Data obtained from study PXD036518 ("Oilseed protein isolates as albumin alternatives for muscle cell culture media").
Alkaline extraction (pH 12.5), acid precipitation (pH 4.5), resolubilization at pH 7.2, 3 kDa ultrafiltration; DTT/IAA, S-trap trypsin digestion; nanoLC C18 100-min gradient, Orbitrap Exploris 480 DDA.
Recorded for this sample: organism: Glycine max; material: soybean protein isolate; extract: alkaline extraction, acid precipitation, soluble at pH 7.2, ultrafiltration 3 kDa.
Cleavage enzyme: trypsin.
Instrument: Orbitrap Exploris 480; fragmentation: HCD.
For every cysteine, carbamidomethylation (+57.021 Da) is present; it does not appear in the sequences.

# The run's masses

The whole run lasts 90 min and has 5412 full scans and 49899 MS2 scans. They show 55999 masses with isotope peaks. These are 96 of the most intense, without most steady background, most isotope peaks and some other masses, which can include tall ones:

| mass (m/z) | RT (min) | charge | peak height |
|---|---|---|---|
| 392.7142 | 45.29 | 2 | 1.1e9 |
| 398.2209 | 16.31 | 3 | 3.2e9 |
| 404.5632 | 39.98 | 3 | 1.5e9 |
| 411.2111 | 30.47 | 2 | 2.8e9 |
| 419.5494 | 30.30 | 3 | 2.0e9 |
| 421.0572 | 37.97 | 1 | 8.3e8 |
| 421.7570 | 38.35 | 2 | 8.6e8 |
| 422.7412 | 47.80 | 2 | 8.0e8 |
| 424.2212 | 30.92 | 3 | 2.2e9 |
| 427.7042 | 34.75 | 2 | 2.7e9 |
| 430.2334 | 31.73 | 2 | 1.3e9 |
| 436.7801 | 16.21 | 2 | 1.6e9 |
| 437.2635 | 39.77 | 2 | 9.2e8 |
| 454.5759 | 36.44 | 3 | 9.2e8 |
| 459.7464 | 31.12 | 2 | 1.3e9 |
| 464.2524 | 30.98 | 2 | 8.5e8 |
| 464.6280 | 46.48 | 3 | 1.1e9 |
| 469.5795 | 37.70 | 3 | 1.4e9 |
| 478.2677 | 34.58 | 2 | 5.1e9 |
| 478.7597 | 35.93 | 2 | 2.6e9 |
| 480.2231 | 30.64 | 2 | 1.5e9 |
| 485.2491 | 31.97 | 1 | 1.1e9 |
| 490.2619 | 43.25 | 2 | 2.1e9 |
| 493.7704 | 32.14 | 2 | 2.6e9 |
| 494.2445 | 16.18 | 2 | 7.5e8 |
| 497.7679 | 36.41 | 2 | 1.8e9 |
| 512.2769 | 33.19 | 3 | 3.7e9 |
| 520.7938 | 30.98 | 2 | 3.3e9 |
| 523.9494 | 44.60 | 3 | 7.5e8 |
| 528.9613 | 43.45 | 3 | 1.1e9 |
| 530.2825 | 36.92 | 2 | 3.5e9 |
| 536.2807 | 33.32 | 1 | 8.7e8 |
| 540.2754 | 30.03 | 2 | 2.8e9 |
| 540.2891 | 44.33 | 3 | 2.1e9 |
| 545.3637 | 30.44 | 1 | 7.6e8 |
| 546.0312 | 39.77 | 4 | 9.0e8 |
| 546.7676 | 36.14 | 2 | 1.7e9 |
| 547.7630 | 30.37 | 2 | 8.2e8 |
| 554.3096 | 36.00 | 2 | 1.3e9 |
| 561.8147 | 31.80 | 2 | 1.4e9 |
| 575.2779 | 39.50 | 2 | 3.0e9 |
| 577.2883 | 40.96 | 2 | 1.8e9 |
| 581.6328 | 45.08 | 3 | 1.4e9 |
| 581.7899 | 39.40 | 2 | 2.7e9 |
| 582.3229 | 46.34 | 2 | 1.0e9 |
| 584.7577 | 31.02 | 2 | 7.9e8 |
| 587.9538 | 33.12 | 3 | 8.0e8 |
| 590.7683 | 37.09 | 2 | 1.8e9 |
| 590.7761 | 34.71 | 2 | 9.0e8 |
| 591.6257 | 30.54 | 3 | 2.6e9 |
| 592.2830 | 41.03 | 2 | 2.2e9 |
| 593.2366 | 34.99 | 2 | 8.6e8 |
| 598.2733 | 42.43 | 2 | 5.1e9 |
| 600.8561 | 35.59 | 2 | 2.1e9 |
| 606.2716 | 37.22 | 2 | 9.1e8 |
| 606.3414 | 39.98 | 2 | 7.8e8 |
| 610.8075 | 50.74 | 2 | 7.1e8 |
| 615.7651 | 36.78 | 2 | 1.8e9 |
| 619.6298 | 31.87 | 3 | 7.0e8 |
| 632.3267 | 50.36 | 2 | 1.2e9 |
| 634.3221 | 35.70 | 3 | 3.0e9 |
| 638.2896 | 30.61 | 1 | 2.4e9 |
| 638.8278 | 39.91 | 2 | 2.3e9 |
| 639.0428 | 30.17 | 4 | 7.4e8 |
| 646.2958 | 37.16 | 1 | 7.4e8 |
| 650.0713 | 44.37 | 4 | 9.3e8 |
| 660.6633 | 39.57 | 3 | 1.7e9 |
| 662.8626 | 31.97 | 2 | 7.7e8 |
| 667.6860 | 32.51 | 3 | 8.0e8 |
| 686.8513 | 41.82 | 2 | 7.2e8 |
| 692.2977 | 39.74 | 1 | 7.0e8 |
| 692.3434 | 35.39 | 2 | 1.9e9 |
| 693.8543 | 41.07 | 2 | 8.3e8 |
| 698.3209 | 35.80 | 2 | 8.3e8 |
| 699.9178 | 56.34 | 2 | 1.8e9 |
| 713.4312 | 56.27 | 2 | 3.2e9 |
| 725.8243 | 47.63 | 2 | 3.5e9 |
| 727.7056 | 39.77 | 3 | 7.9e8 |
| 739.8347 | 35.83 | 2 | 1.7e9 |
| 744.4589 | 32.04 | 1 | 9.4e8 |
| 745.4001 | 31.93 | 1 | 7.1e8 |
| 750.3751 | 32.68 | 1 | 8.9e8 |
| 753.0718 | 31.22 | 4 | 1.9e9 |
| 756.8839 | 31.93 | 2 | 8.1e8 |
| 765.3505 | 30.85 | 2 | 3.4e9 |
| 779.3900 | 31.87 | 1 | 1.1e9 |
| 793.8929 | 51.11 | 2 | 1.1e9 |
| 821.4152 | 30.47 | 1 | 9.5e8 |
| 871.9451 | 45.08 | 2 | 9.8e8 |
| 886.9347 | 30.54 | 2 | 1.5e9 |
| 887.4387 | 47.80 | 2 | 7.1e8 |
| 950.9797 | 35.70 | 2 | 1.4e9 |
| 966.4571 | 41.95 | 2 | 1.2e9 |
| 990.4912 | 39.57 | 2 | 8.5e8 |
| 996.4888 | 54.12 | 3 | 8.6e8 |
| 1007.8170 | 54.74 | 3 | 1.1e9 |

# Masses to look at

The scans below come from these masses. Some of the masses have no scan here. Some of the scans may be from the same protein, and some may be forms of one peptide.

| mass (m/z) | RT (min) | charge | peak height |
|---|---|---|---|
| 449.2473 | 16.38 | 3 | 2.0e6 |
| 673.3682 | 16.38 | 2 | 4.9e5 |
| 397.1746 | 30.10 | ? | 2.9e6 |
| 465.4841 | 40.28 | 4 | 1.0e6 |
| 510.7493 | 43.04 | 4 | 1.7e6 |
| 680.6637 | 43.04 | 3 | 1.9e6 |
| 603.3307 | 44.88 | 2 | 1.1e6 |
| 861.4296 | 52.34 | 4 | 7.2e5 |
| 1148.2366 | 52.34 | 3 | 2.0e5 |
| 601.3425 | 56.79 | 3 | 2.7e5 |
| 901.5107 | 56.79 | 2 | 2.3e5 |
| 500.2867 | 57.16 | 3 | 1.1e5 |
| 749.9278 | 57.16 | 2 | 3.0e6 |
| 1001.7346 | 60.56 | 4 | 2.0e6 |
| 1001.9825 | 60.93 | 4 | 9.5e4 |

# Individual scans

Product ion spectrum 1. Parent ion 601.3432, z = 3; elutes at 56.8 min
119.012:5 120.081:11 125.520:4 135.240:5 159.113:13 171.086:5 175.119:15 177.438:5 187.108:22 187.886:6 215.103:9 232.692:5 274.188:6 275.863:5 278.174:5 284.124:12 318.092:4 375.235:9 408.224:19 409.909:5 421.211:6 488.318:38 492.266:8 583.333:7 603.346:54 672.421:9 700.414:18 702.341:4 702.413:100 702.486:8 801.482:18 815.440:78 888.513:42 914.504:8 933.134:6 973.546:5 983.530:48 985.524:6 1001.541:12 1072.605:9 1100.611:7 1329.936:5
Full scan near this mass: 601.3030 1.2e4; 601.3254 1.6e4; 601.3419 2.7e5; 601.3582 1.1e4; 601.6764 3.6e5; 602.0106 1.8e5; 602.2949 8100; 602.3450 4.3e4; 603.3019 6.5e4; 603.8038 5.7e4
Candidates:
1. FRVPTVDVSVVDLTVR (confidence 99%)
Protein: Glyceraldehyde-3-phosphate dehydrogenase (LOC100781161, I1JXG9)
Explained peaks: Imm-F at 120.081; internal VS-28 at 159.113; y(1) at 175.119; internal VS at 187.108; internal VD at 215.103; y(2) at 274.188; y(3) at 375.235; b(7)(2+) at 408.224; y(4) at 488.318; b(9)-18(2+) at 492.266; b(5)-18 at 583.333; y(5) at 603.346; a(6) at 672.421; b(6) at 700.414; y(6) at 702.413; y(7) at 801.482; b(7) at 815.440; y(8) at 888.513; b(8) at 914.504; a(9) at 973.546; b(9)-18 at 983.530; b(9) at 1001.541; b(10) at 1100.611

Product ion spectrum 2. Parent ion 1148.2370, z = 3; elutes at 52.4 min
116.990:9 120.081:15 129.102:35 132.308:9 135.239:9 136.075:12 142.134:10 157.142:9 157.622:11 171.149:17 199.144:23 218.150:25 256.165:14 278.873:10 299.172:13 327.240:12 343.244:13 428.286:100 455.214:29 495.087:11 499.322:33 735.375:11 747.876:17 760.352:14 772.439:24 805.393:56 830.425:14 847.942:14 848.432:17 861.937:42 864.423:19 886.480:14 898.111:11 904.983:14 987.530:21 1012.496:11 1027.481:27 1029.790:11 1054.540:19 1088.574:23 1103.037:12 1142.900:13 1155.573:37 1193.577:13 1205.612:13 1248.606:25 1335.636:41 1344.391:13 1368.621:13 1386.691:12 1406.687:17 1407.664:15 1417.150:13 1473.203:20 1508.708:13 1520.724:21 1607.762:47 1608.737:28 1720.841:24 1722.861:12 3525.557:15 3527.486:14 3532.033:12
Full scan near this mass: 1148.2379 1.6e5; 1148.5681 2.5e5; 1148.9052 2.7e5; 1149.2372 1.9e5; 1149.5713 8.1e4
Candidates:
1. VVGVNEHEYKPELDIISNASCTTNCLAPLAK (confidence 99%)
Protein: Glyceraldehyde-3-phosphate dehydrogenase (LOC100781161, I1JXG9)
Explained peaks: y(1)-18 at 129.102; Imm-Y at 136.075; a(2) at 171.149; b(2) at 199.144; y(2) at 218.150; b(3) at 256.165; y(4) at 428.286; internal PELD at 455.214; y(5) at 499.322; b(7) at 735.375; b(13)(2+) at 747.876; y(7) at 772.439; b(14)(2+) at 805.393; b(15)(2+) at 861.937; b(8) at 864.423; y(8) at 886.480; y(9) at 987.530; b(9) at 1027.481; b(19)(2+) at 1054.540; y(10) at 1088.574; b(10) at 1155.573; y(11) at 1248.606; y(12) at 1335.636; y(13) at 1406.687; y(14) at 1520.724; y(15) at 1607.762; y(16) at 1720.841; b(15) at 1722.861

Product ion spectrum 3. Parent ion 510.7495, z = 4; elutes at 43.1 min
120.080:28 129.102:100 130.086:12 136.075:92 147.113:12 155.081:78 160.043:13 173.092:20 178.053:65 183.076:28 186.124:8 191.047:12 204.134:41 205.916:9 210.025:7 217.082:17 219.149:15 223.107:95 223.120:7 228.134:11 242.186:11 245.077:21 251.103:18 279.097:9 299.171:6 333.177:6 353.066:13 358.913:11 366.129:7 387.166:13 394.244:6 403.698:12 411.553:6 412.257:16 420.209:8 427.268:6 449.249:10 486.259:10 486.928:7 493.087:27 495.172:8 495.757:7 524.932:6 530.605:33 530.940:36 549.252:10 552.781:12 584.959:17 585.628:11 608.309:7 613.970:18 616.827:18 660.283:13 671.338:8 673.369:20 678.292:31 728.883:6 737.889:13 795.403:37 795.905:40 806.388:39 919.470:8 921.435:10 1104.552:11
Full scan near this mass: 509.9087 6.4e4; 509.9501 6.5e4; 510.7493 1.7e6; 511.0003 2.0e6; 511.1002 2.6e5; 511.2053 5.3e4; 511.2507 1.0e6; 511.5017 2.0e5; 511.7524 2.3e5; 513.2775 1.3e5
Candidates:
1. EASYDEIKNAIKEESEGK (confidence 99%)
Protein: Glyceraldehyde-3-phosphate dehydrogenase (LOC100781161, I1JXG9)
Explained peaks: y(1)-18 at 129.102; y(1)-17 at 130.086; Imm-Y at 136.075; y(1) at 147.113; a(2) at 173.092; b(2)-18 at 183.076; y(2)-18 at 186.124; y(2) at 204.134; internal ES at 217.082; internal SY-28 at 223.107; internal IK at 242.186; internal DE at 245.077; internal SY at 251.103; internal YD at 279.097; internal NAI at 299.171; y(3) at 333.177; internal SYD at 366.129; y(7)(2+) at 403.698; y(11)(3+) at 411.553; y(4) at 420.209; internal IKNA at 427.268; y(12)(3+) at 449.249; internal DEIK at 486.259; internal SYDE at 495.172; y(9)(2+) at 495.757; y(14)(3+) at 530.605; y(14)(3+) isotope at 530.940; y(5) at 549.252; y(10)(2+) at 552.781; y(15)(3+) at 584.959; y(11)-17(2+) at 608.309; y(16)(3+) at 613.970; y(11)(2+) at 616.827; y(6)-18 at 660.283; y(12)(2+) at 673.369; y(6) at 678.292; y(13)-18(2+) at 728.883; y(13)(2+) at 737.889; y(14)(2+) at 795.403; y(14)(2+) isotope at 795.905; y(7) at 806.388; y(8) at 919.470; y(10) at 1104.552

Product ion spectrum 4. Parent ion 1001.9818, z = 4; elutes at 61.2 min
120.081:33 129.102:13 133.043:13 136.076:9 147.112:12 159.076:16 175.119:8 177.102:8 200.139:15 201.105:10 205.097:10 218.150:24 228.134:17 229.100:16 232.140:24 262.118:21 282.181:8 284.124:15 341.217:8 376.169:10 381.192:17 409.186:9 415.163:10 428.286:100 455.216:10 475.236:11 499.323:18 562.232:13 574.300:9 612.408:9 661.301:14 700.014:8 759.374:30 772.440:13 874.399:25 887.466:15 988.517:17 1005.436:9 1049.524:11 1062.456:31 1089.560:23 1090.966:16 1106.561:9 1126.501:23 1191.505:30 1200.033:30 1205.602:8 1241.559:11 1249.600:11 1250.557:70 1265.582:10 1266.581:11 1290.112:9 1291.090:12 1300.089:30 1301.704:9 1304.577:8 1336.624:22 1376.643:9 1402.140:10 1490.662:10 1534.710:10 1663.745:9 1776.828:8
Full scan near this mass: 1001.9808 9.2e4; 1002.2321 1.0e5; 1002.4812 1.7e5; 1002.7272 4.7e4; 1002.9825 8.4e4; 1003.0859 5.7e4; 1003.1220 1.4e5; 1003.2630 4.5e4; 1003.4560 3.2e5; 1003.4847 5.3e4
Against scan 2, this peptide measures about 562.21 Da heavier. Shared peaks include that scan's y(2), y(4), y(5) and y(7).
Candidates:
1. DAPMFVVGVNEHEYKPELDIISNASCTTN(deam)CLAPLAK (confidence 90%)
Protein: Glyceraldehyde-3-phosphate dehydrogenase (LOC100781161, I1JXG9)
Explained peaks: Imm-F at 120.081; y(1)-18 at 129.102; Imm-C(cam) at 133.043; Imm-Y at 136.076; y(1) at 147.112; a(2) at 159.076; y(2)-18 at 200.139; y(2) at 218.150; internal LAP at 282.181; b(3) at 284.124; internal PMF at 376.169; b(4) at 415.163; y(4) at 428.286; internal PELD at 455.216; internal PMFV at 475.236; y(5) at 499.323; b(5) at 562.232; y(6) at 612.408; b(6) at 661.301; y(7) at 772.440; y(8) at 887.466; y(9) at 988.517; y(10) at 1089.560; y(11) at 1249.600; y(12) at 1336.624

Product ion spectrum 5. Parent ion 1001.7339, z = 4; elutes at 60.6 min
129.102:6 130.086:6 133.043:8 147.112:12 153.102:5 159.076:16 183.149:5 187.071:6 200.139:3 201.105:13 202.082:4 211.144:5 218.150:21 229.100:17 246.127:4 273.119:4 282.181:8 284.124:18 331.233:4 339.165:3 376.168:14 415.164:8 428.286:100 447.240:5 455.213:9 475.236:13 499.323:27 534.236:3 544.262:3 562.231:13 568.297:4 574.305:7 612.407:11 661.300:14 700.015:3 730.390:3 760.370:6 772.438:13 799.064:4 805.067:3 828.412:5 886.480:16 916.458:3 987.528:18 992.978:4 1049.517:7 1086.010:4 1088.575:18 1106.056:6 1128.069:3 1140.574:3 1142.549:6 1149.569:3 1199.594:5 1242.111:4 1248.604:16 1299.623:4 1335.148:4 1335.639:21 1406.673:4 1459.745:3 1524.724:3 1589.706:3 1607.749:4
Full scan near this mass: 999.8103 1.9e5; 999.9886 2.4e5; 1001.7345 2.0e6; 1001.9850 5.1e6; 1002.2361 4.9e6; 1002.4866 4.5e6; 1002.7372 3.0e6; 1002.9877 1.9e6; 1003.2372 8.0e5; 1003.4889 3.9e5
Compared with scan 4, the neutral mass is about 0.99 Da lighter. Shared peaks include that scan's b(5), b(6), y(1), y(2), y(4), y(5), y(6) and y(7). Moved by the same mass: that scan's y(8) to 886.480, y(9) to 987.528, y(10) to 1088.575, y(11) to 1248.604, y(12) to 1335.639.
Candidates:
1. DAPMFVVGVNEHEYKPELDIISNASCTTNCLAPLAK (confidence 99%)
Protein: Glyceraldehyde-3-phosphate dehydrogenase (LOC100781161, I1JXG9)
Explained peaks: y(1)-18 at 129.102; y(1)-17 at 130.086; Imm-C(cam) at 133.043; y(1) at 147.112; a(2) at 159.076; internal PL-28 at 183.149; b(2) at 187.071; y(2)-18 at 200.139; internal PM-28 at 201.105; internal SN at 202.082; internal PL at 211.144; y(2) at 218.150; internal PM at 229.100; internal SNA at 273.119; internal LAP at 282.181; b(3) at 284.124; y(3) at 331.233; internal PMF at 376.168; b(4) at 415.164; y(4) at 428.286; internal PELD at 455.213; internal PMFV at 475.236; y(5) at 499.323; a(5) at 534.236; b(5) at 562.231; internal PELDI at 568.297; internal PMFVV at 574.305; y(6) at 612.407; b(6) at 661.300; b(7) at 760.370; y(7) at 772.438; y(8) at 886.480; b(9) at 916.458; y(9) at 987.528; b(19)(2+) at 1086.010; y(10) at 1088.575; b(20)(2+) at 1142.549; y(11) at 1248.604; b(23)(2+) at 1299.623; b(24)(2+) at 1335.148; y(12) at 1335.639; y(13) at 1406.673; y(15) at 1607.749

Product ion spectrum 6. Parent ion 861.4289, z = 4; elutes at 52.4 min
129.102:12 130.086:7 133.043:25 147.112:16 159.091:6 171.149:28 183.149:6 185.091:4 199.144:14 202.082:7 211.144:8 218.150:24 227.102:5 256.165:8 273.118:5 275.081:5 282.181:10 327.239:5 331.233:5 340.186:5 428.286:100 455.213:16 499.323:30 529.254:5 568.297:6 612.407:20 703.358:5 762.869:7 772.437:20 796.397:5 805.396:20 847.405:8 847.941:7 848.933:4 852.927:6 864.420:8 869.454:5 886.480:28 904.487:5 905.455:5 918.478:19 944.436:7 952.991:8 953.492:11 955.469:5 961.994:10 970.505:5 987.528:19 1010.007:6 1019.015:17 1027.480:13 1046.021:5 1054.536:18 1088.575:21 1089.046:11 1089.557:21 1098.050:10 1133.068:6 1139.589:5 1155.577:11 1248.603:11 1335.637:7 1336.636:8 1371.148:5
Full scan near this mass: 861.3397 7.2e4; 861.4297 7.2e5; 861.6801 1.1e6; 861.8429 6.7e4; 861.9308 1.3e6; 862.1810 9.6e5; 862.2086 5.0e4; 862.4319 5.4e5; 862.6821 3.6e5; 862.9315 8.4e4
Same neutral mass as scan 2, in a different charge state and at about the same time. The peaks in common include that scan's y(4), y(5), y(7), y(8), y(9), y(10), y(11) and y(12).
Candidates:
1. VVGVNEHEYKPELDIISNASCTTNCLAPLAK (confidence 99%)
Protein: Glyceraldehyde-3-phosphate dehydrogenase (LOC100781161, I1JXG9)
Explained peaks: y(1)-18 at 129.102; y(1)-17 at 130.086; Imm-C(cam) at 133.043; y(1) at 147.112; a(2) at 171.149; internal PL-28 at 183.149; b(2) at 199.144; internal SN at 202.082; internal PL at 211.144; y(2) at 218.150; internal PE at 227.102; b(3) at 256.165; internal SNA at 273.118; internal NC at 275.081; internal LAP at 282.181; y(3) at 331.233; internal PEL at 340.186; y(4) at 428.286; internal PELD at 455.213; y(5) at 499.323; internal PELDI at 568.297; y(6) at 612.407; b(19)(3+) at 703.358; y(7) at 772.437; b(14)-18(2+) at 796.397; b(14)(2+) at 805.396; b(15)-18(2+) at 852.927; b(8) at 864.420; y(8)-17 at 869.454; y(8) at 886.480; b(16)(2+) at 918.478; b(25)(3+) at 944.436; b(17)-18(2+) at 952.991; b(17)-18(2+) isotope at 953.492; b(17)(2+) at 961.994; y(9)-17 at 970.505; y(9) at 987.528; b(18)-18(2+) at 1010.007; b(18)(2+) at 1019.015; b(9) at 1027.480; b(19)-17(2+) at 1046.021; b(19)(2+) at 1054.536; y(10) at 1088.575; b(20)-18(2+) at 1089.046; b(20)-18(2+) isotope at 1089.557; b(20)(2+) at 1098.050; b(10) at 1155.577; y(11) at 1248.603; y(12) at 1335.637; y(12) isotope at 1336.636

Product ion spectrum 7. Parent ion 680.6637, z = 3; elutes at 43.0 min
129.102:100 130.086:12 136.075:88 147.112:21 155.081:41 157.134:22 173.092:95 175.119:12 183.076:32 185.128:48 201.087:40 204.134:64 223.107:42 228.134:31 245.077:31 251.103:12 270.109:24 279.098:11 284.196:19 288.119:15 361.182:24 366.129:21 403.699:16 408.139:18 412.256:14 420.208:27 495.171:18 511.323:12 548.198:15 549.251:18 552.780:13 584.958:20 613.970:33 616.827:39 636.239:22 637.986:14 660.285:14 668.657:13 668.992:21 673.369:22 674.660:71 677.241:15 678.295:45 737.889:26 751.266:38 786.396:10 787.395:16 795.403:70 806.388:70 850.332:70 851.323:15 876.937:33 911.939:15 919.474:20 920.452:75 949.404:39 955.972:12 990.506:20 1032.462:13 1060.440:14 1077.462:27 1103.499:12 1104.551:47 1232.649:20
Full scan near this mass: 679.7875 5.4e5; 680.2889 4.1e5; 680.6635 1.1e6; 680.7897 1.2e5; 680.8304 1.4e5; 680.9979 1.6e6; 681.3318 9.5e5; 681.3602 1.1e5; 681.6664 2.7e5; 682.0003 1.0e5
The same neutral mass as scan 3, in a different charge state and at about the same time. The peaks in common include scan 3's y(10), y(10)(2+), y(11)(2+), y(12)(2+), y(13)(2+), y(14)(2+), y(15)(3+) and y(16)(3+).
Candidates:
1. EASYDEIKNAIKEESEGK (confidence 99%)
Protein: Glyceraldehyde-3-phosphate dehydrogenase (LOC100781161, I1JXG9)
Explained peaks: y(1)-18 at 129.102; y(1)-17 at 130.086; Imm-Y at 136.075; y(1) at 147.112; internal AI-28 at 157.134; a(2) at 173.092; b(2)-18 at 183.076; internal AI at 185.128; b(2) at 201.087; y(2) at 204.134; internal SY-28 at 223.107; internal DE at 245.077; internal SY at 251.103; b(3)-18 at 270.109; internal YD at 279.098; b(3) at 288.119; internal SYD at 366.129; y(7)(2+) at 403.699; internal YDE at 408.139; y(4) at 420.208; internal SYDE at 495.171; b(5)-18 at 548.198; y(5) at 549.251; y(10)(2+) at 552.780; y(15)(3+) at 584.958; y(16)(3+) at 613.970; y(11)(2+) at 616.827; y(6)-18 at 660.285; y(12)(2+) at 673.369; parent-18(3+) at 674.660; b(6)-18 at 677.241; y(6) at 678.295; y(13)(2+) at 737.889; y(14)-18(2+) at 786.396; y(14)(2+) at 795.403; y(7) at 806.388; y(15)(2+) at 876.937; y(16)-17(2+) at 911.939; y(8) at 919.474; y(16)(2+) at 920.452; y(17)(2+) at 955.972; y(9) at 990.506; b(9)-18 at 1032.462; b(10)-18 at 1103.499; y(10) at 1104.551; y(11) at 1232.649

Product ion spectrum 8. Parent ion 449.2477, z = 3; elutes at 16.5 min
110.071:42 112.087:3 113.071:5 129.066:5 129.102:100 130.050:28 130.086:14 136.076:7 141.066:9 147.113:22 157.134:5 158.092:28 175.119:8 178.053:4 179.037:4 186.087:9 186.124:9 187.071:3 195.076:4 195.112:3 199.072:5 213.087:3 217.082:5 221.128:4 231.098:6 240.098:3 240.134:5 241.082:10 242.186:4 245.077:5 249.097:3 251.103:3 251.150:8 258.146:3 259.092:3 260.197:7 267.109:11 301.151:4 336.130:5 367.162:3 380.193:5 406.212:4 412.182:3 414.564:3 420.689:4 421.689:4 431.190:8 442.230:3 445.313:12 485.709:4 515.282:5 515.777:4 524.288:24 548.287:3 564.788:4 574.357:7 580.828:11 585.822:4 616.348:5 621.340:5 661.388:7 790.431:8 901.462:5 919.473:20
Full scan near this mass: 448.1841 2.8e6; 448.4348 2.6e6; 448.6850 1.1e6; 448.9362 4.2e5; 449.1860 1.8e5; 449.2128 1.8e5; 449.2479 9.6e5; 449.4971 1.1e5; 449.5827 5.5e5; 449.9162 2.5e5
Candidates:
1. NAIKEESEGKLK (confidence 99%)
Protein: Glyceraldehyde-3-phosphate dehydrogenase (LOC100781161, I1JXG9)
Explained peaks: y(1)-18 at 129.102; y(1)-17 at 130.086; y(1) at 147.113; a(2) at 158.092; b(2) at 186.087; y(2)-18 at 242.186; y(2) at 260.197; y(4) at 445.313; y(9)-18(2+) at 515.282; y(9)-17(2+) at 515.777; y(9)(2+) at 524.288; y(5) at 574.357; y(10)(2+) at 580.828; y(11)(2+) at 616.348; y(6) at 661.388; y(7) at 790.431; y(8)-18 at 901.462; y(8) at 919.473

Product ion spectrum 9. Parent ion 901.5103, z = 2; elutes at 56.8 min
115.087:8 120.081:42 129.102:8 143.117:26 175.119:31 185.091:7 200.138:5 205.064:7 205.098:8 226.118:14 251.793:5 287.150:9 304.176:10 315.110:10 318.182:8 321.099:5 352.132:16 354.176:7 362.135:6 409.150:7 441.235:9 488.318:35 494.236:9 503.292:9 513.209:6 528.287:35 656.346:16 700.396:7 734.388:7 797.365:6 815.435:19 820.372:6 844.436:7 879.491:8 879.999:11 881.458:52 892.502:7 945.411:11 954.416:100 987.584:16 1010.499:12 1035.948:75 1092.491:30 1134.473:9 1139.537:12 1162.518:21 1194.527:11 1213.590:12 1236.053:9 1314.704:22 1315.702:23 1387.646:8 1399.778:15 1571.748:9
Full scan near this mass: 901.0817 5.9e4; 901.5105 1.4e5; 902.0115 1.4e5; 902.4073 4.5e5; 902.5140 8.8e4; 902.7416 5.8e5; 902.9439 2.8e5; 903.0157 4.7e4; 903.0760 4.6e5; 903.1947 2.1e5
Same neutral mass as scan 1, at another charge and at about the same time. Shared peaks include that scan's b(7), y(1) and y(4).
Candidates:
1. FRVPTVDVSVVDLTVR (confidence 80%)
Protein: Glyceraldehyde-3-phosphate dehydrogenase (LOC100781161, I1JXG9), if the peptide is right
Explained peaks: Imm-F at 120.081; y(1) at 175.119; b(2)-17 at 287.150; b(2) at 304.176; y(4) at 488.318; y(13)(2+) at 700.396; b(7) at 815.435; parent-18(2+) at 892.502; y(9) at 987.584; b(12) at 1314.704; b(12) isotope at 1315.702; y(13) at 1399.778

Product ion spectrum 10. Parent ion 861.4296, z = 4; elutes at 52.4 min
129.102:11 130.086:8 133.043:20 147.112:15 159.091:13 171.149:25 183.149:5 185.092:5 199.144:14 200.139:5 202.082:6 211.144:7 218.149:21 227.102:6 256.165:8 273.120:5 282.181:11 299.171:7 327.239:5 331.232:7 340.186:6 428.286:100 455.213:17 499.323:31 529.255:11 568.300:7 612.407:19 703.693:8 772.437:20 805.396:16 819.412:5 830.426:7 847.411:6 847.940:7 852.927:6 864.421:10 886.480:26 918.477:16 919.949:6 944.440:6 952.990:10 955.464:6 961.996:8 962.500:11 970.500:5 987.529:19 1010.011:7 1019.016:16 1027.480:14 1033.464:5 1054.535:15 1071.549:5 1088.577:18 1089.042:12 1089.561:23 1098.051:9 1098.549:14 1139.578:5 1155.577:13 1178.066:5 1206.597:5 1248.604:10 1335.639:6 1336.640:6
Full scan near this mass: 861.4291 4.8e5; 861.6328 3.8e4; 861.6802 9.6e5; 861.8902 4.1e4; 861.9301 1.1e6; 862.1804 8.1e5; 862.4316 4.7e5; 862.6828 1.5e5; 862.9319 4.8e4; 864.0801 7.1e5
The same neutral mass as scan 2, in a different charge state and at about the same time. Recurring here: scan 2's y(4), y(5), y(7), y(8), y(9), y(10), y(11) and y(12).
Candidates:
1. VVGVNEHEYKPELDIISNASCTTNCLAPLAK (confidence 99%)
Protein: Glyceraldehyde-3-phosphate dehydrogenase (LOC100781161, I1JXG9)
Explained peaks: y(1)-18 at 129.102; y(1)-17 at 130.086; Imm-C(cam) at 133.043; y(1) at 147.112; a(2) at 171.149; internal PL-28 at 183.149; b(2) at 199.144; y(2)-18 at 200.139; internal SN at 202.082; internal PL at 211.144; y(2) at 218.149; internal PE at 227.102; b(3) at 256.165; internal SNA at 273.120; internal LAP at 282.181; y(3) at 331.232; internal PEL at 340.186; y(4) at 428.286; internal PELD at 455.213; y(5) at 499.323; internal PELDI at 568.300; y(6) at 612.407; y(7) at 772.437; b(14)(2+) at 805.396; b(15)-18(2+) at 852.927; b(8) at 864.421; y(8) at 886.480; b(16)(2+) at 918.477; b(25)(3+) at 944.440; b(17)-18(2+) at 952.990; b(17)(2+) at 961.996; b(17)(2+) isotope at 962.500; y(9)-17 at 970.500; y(9) at 987.529; b(18)-18(2+) at 1010.011; b(18)(2+) at 1019.016; b(9) at 1027.480; b(19)(2+) at 1054.535; y(10)-17 at 1071.549; y(10) at 1088.577; b(20)-18(2+) at 1089.042; b(20)(2+) at 1098.051; b(20)(2+) isotope at 1098.549; b(10) at 1155.577; b(21)(2+) at 1178.066; y(11) at 1248.604; y(12) at 1335.639; y(12) isotope at 1336.640

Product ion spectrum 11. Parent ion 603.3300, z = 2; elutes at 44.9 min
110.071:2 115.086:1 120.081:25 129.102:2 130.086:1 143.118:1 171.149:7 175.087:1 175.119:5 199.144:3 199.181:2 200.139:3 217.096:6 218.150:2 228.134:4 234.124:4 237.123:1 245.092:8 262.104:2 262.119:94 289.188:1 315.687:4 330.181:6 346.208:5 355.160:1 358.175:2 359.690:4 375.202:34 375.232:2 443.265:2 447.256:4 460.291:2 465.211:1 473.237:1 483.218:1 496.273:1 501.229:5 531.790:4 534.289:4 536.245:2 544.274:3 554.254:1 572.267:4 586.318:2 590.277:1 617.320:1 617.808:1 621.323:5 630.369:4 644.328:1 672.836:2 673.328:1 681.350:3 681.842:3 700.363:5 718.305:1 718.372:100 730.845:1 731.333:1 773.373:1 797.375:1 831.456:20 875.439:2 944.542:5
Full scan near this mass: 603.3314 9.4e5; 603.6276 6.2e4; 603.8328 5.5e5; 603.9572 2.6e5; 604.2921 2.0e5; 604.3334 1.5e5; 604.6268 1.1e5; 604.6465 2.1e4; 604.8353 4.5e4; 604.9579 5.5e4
Candidates:
1. FNIIPSSTGAAK (confidence 99%)
Protein: Glyceraldehyde-3-phosphate dehydrogenase (LOC100781161, I1JXG9)
Explained peaks: Imm-F at 120.081; y(1)-18 at 129.102; y(1)-17 at 130.086; y(2)-18 at 200.139; y(2) at 218.150; internal NI at 228.134; a(2) at 234.124; b(2)-17 at 245.092; b(2) at 262.119; y(3) at 289.188; y(4) at 346.208; b(3)-17 at 358.175; y(8)(2+) at 359.690; b(3) at 375.202; y(5) at 447.256; internal PSSTGA at 501.229; y(6) at 534.289; y(7) at 621.323; y(8)-18 at 700.363; y(8) at 718.372; y(9) at 831.456; y(10) at 944.542

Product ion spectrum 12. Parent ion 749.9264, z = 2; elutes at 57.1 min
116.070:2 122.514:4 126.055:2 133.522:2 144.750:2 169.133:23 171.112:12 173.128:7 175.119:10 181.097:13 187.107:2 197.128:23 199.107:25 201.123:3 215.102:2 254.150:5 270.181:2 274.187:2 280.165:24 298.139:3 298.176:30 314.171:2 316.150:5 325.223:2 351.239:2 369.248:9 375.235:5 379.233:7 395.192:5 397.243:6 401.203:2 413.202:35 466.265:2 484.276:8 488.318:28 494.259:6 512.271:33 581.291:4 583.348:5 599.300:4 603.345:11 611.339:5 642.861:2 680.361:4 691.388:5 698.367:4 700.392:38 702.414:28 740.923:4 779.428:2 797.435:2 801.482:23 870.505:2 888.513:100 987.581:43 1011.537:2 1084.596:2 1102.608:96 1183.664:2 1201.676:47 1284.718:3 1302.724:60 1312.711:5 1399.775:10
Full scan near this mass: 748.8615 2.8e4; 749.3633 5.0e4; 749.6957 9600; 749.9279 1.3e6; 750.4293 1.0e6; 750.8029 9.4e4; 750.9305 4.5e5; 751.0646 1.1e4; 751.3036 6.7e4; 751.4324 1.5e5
Relative to scan 1, the neutral mass is about 303.17 Da lighter. The peaks in common include that scan's y(1), y(2), y(3), y(4), y(5), y(6), y(7) and y(8). Moved by the same mass: that scan's b(6) to 397.243 (b(4) here), b(7) to 512.271 (b(5) here), b(8) to 611.339 (b(6) here), b(9) to 698.367 (b(7) here), b(10) to 797.435 (b(8) here).
Candidates:
1. VPTVDVSVVDLTVR (confidence 99%)
Protein: Glyceraldehyde-3-phosphate dehydrogenase (LOC100781161, I1JXG9)
Explained peaks: a(2) at 169.133; internal PT-28 at 171.112; internal TV-28 at 173.128; y(1) at 175.119; internal PT-18 at 181.097; internal VS at 187.107; b(2) at 197.128; internal PT at 199.107; internal TV at 201.123; internal VD at 215.102; a(3) at 270.181; y(2) at 274.187; b(3)-18 at 280.165; internal TVD-18 at 298.139; b(3) at 298.176; internal VDV at 314.171; internal TVD at 316.150; a(4) at 369.248; y(3) at 375.235; b(4)-18 at 379.233; b(4) at 397.243; internal VDVS at 401.203; internal PTVD at 413.202; a(5) at 484.276; y(4) at 488.318; b(5)-18 at 494.259; b(5) at 512.271; a(6) at 583.348; internal PTVDVS at 599.300; y(5) at 603.345; b(6) at 611.339; y(12)-18(2+) at 642.861; b(7)-18 at 680.361; y(13)-18(2+) at 691.388; b(7) at 698.367; y(13)(2+) at 700.392; y(6) at 702.414; parent-18(2+) at 740.923; b(8)-18 at 779.428; b(8) at 797.435; y(7) at 801.482; y(8)-18 at 870.505; y(8) at 888.513; y(9) at 987.581; b(10) at 1011.537; y(10)-18 at 1084.596; y(10) at 1102.608; y(11)-18 at 1183.664; y(11) at 1201.676; y(12)-18 at 1284.718; y(12) at 1302.724; y(13) at 1399.775

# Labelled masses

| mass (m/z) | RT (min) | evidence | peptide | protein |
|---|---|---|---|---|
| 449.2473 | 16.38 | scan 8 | NAIKEESEGKLK | Glyceraldehyde-3-phosphate dehydrogenase (I1JXG9) |
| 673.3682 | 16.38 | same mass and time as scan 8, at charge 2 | NAIKEESEGKLK | Glyceraldehyde-3-phosphate dehydrogenase (I1JXG9) |
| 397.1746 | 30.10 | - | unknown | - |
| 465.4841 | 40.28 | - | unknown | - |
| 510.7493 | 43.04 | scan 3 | EASYDEIKNAIKEESEGK | Glyceraldehyde-3-phosphate dehydrogenase (I1JXG9) |
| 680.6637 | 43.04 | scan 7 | EASYDEIKNAIKEESEGK | Glyceraldehyde-3-phosphate dehydrogenase (I1JXG9) |
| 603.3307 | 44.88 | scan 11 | FNIIPSSTGAAK | Glyceraldehyde-3-phosphate dehydrogenase (I1JXG9) |
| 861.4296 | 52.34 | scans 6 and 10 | VVGVNEHEYKPELDIISNASCTTNCLAPLAK | Glyceraldehyde-3-phosphate dehydrogenase (I1JXG9) |
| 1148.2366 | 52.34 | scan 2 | VVGVNEHEYKPELDIISNASCTTNCLAPLAK | Glyceraldehyde-3-phosphate dehydrogenase (I1JXG9) |
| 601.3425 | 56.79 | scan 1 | FRVPTVDVSVVDLTVR | Glyceraldehyde-3-phosphate dehydrogenase (I1JXG9) |
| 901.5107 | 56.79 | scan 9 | FRVPTVDVSVVDLTVR (uncertain) | Glyceraldehyde-3-phosphate dehydrogenase (I1JXG9), if the peptide is right |
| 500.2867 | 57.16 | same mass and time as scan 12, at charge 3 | VPTVDVSVVDLTVR | Glyceraldehyde-3-phosphate dehydrogenase (I1JXG9) |
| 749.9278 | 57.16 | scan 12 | VPTVDVSVVDLTVR | Glyceraldehyde-3-phosphate dehydrogenase (I1JXG9) |
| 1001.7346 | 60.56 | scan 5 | DAPMFVVGVNEHEYKPELDIISNASCTTNCLAPLAK | Glyceraldehyde-3-phosphate dehydrogenase (I1JXG9) |
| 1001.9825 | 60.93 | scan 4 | DAPMFVVGVNEHEYKPELDIISNASCTTN(deam)CLAPLAK | Glyceraldehyde-3-phosphate dehydrogenase (I1JXG9) |

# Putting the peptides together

- Scans 1, 2, 3, 4, 5, 6, 7, 8, 10, 11 and 12: 7 peptides of Glyceraldehyde-3-phosphate dehydrogenase (LOC100781161, I1JXG9). These scans cover residues 129-164, 206-217, 235-250 and 254-273 of its 338 residues. Scan 9 may belong here too.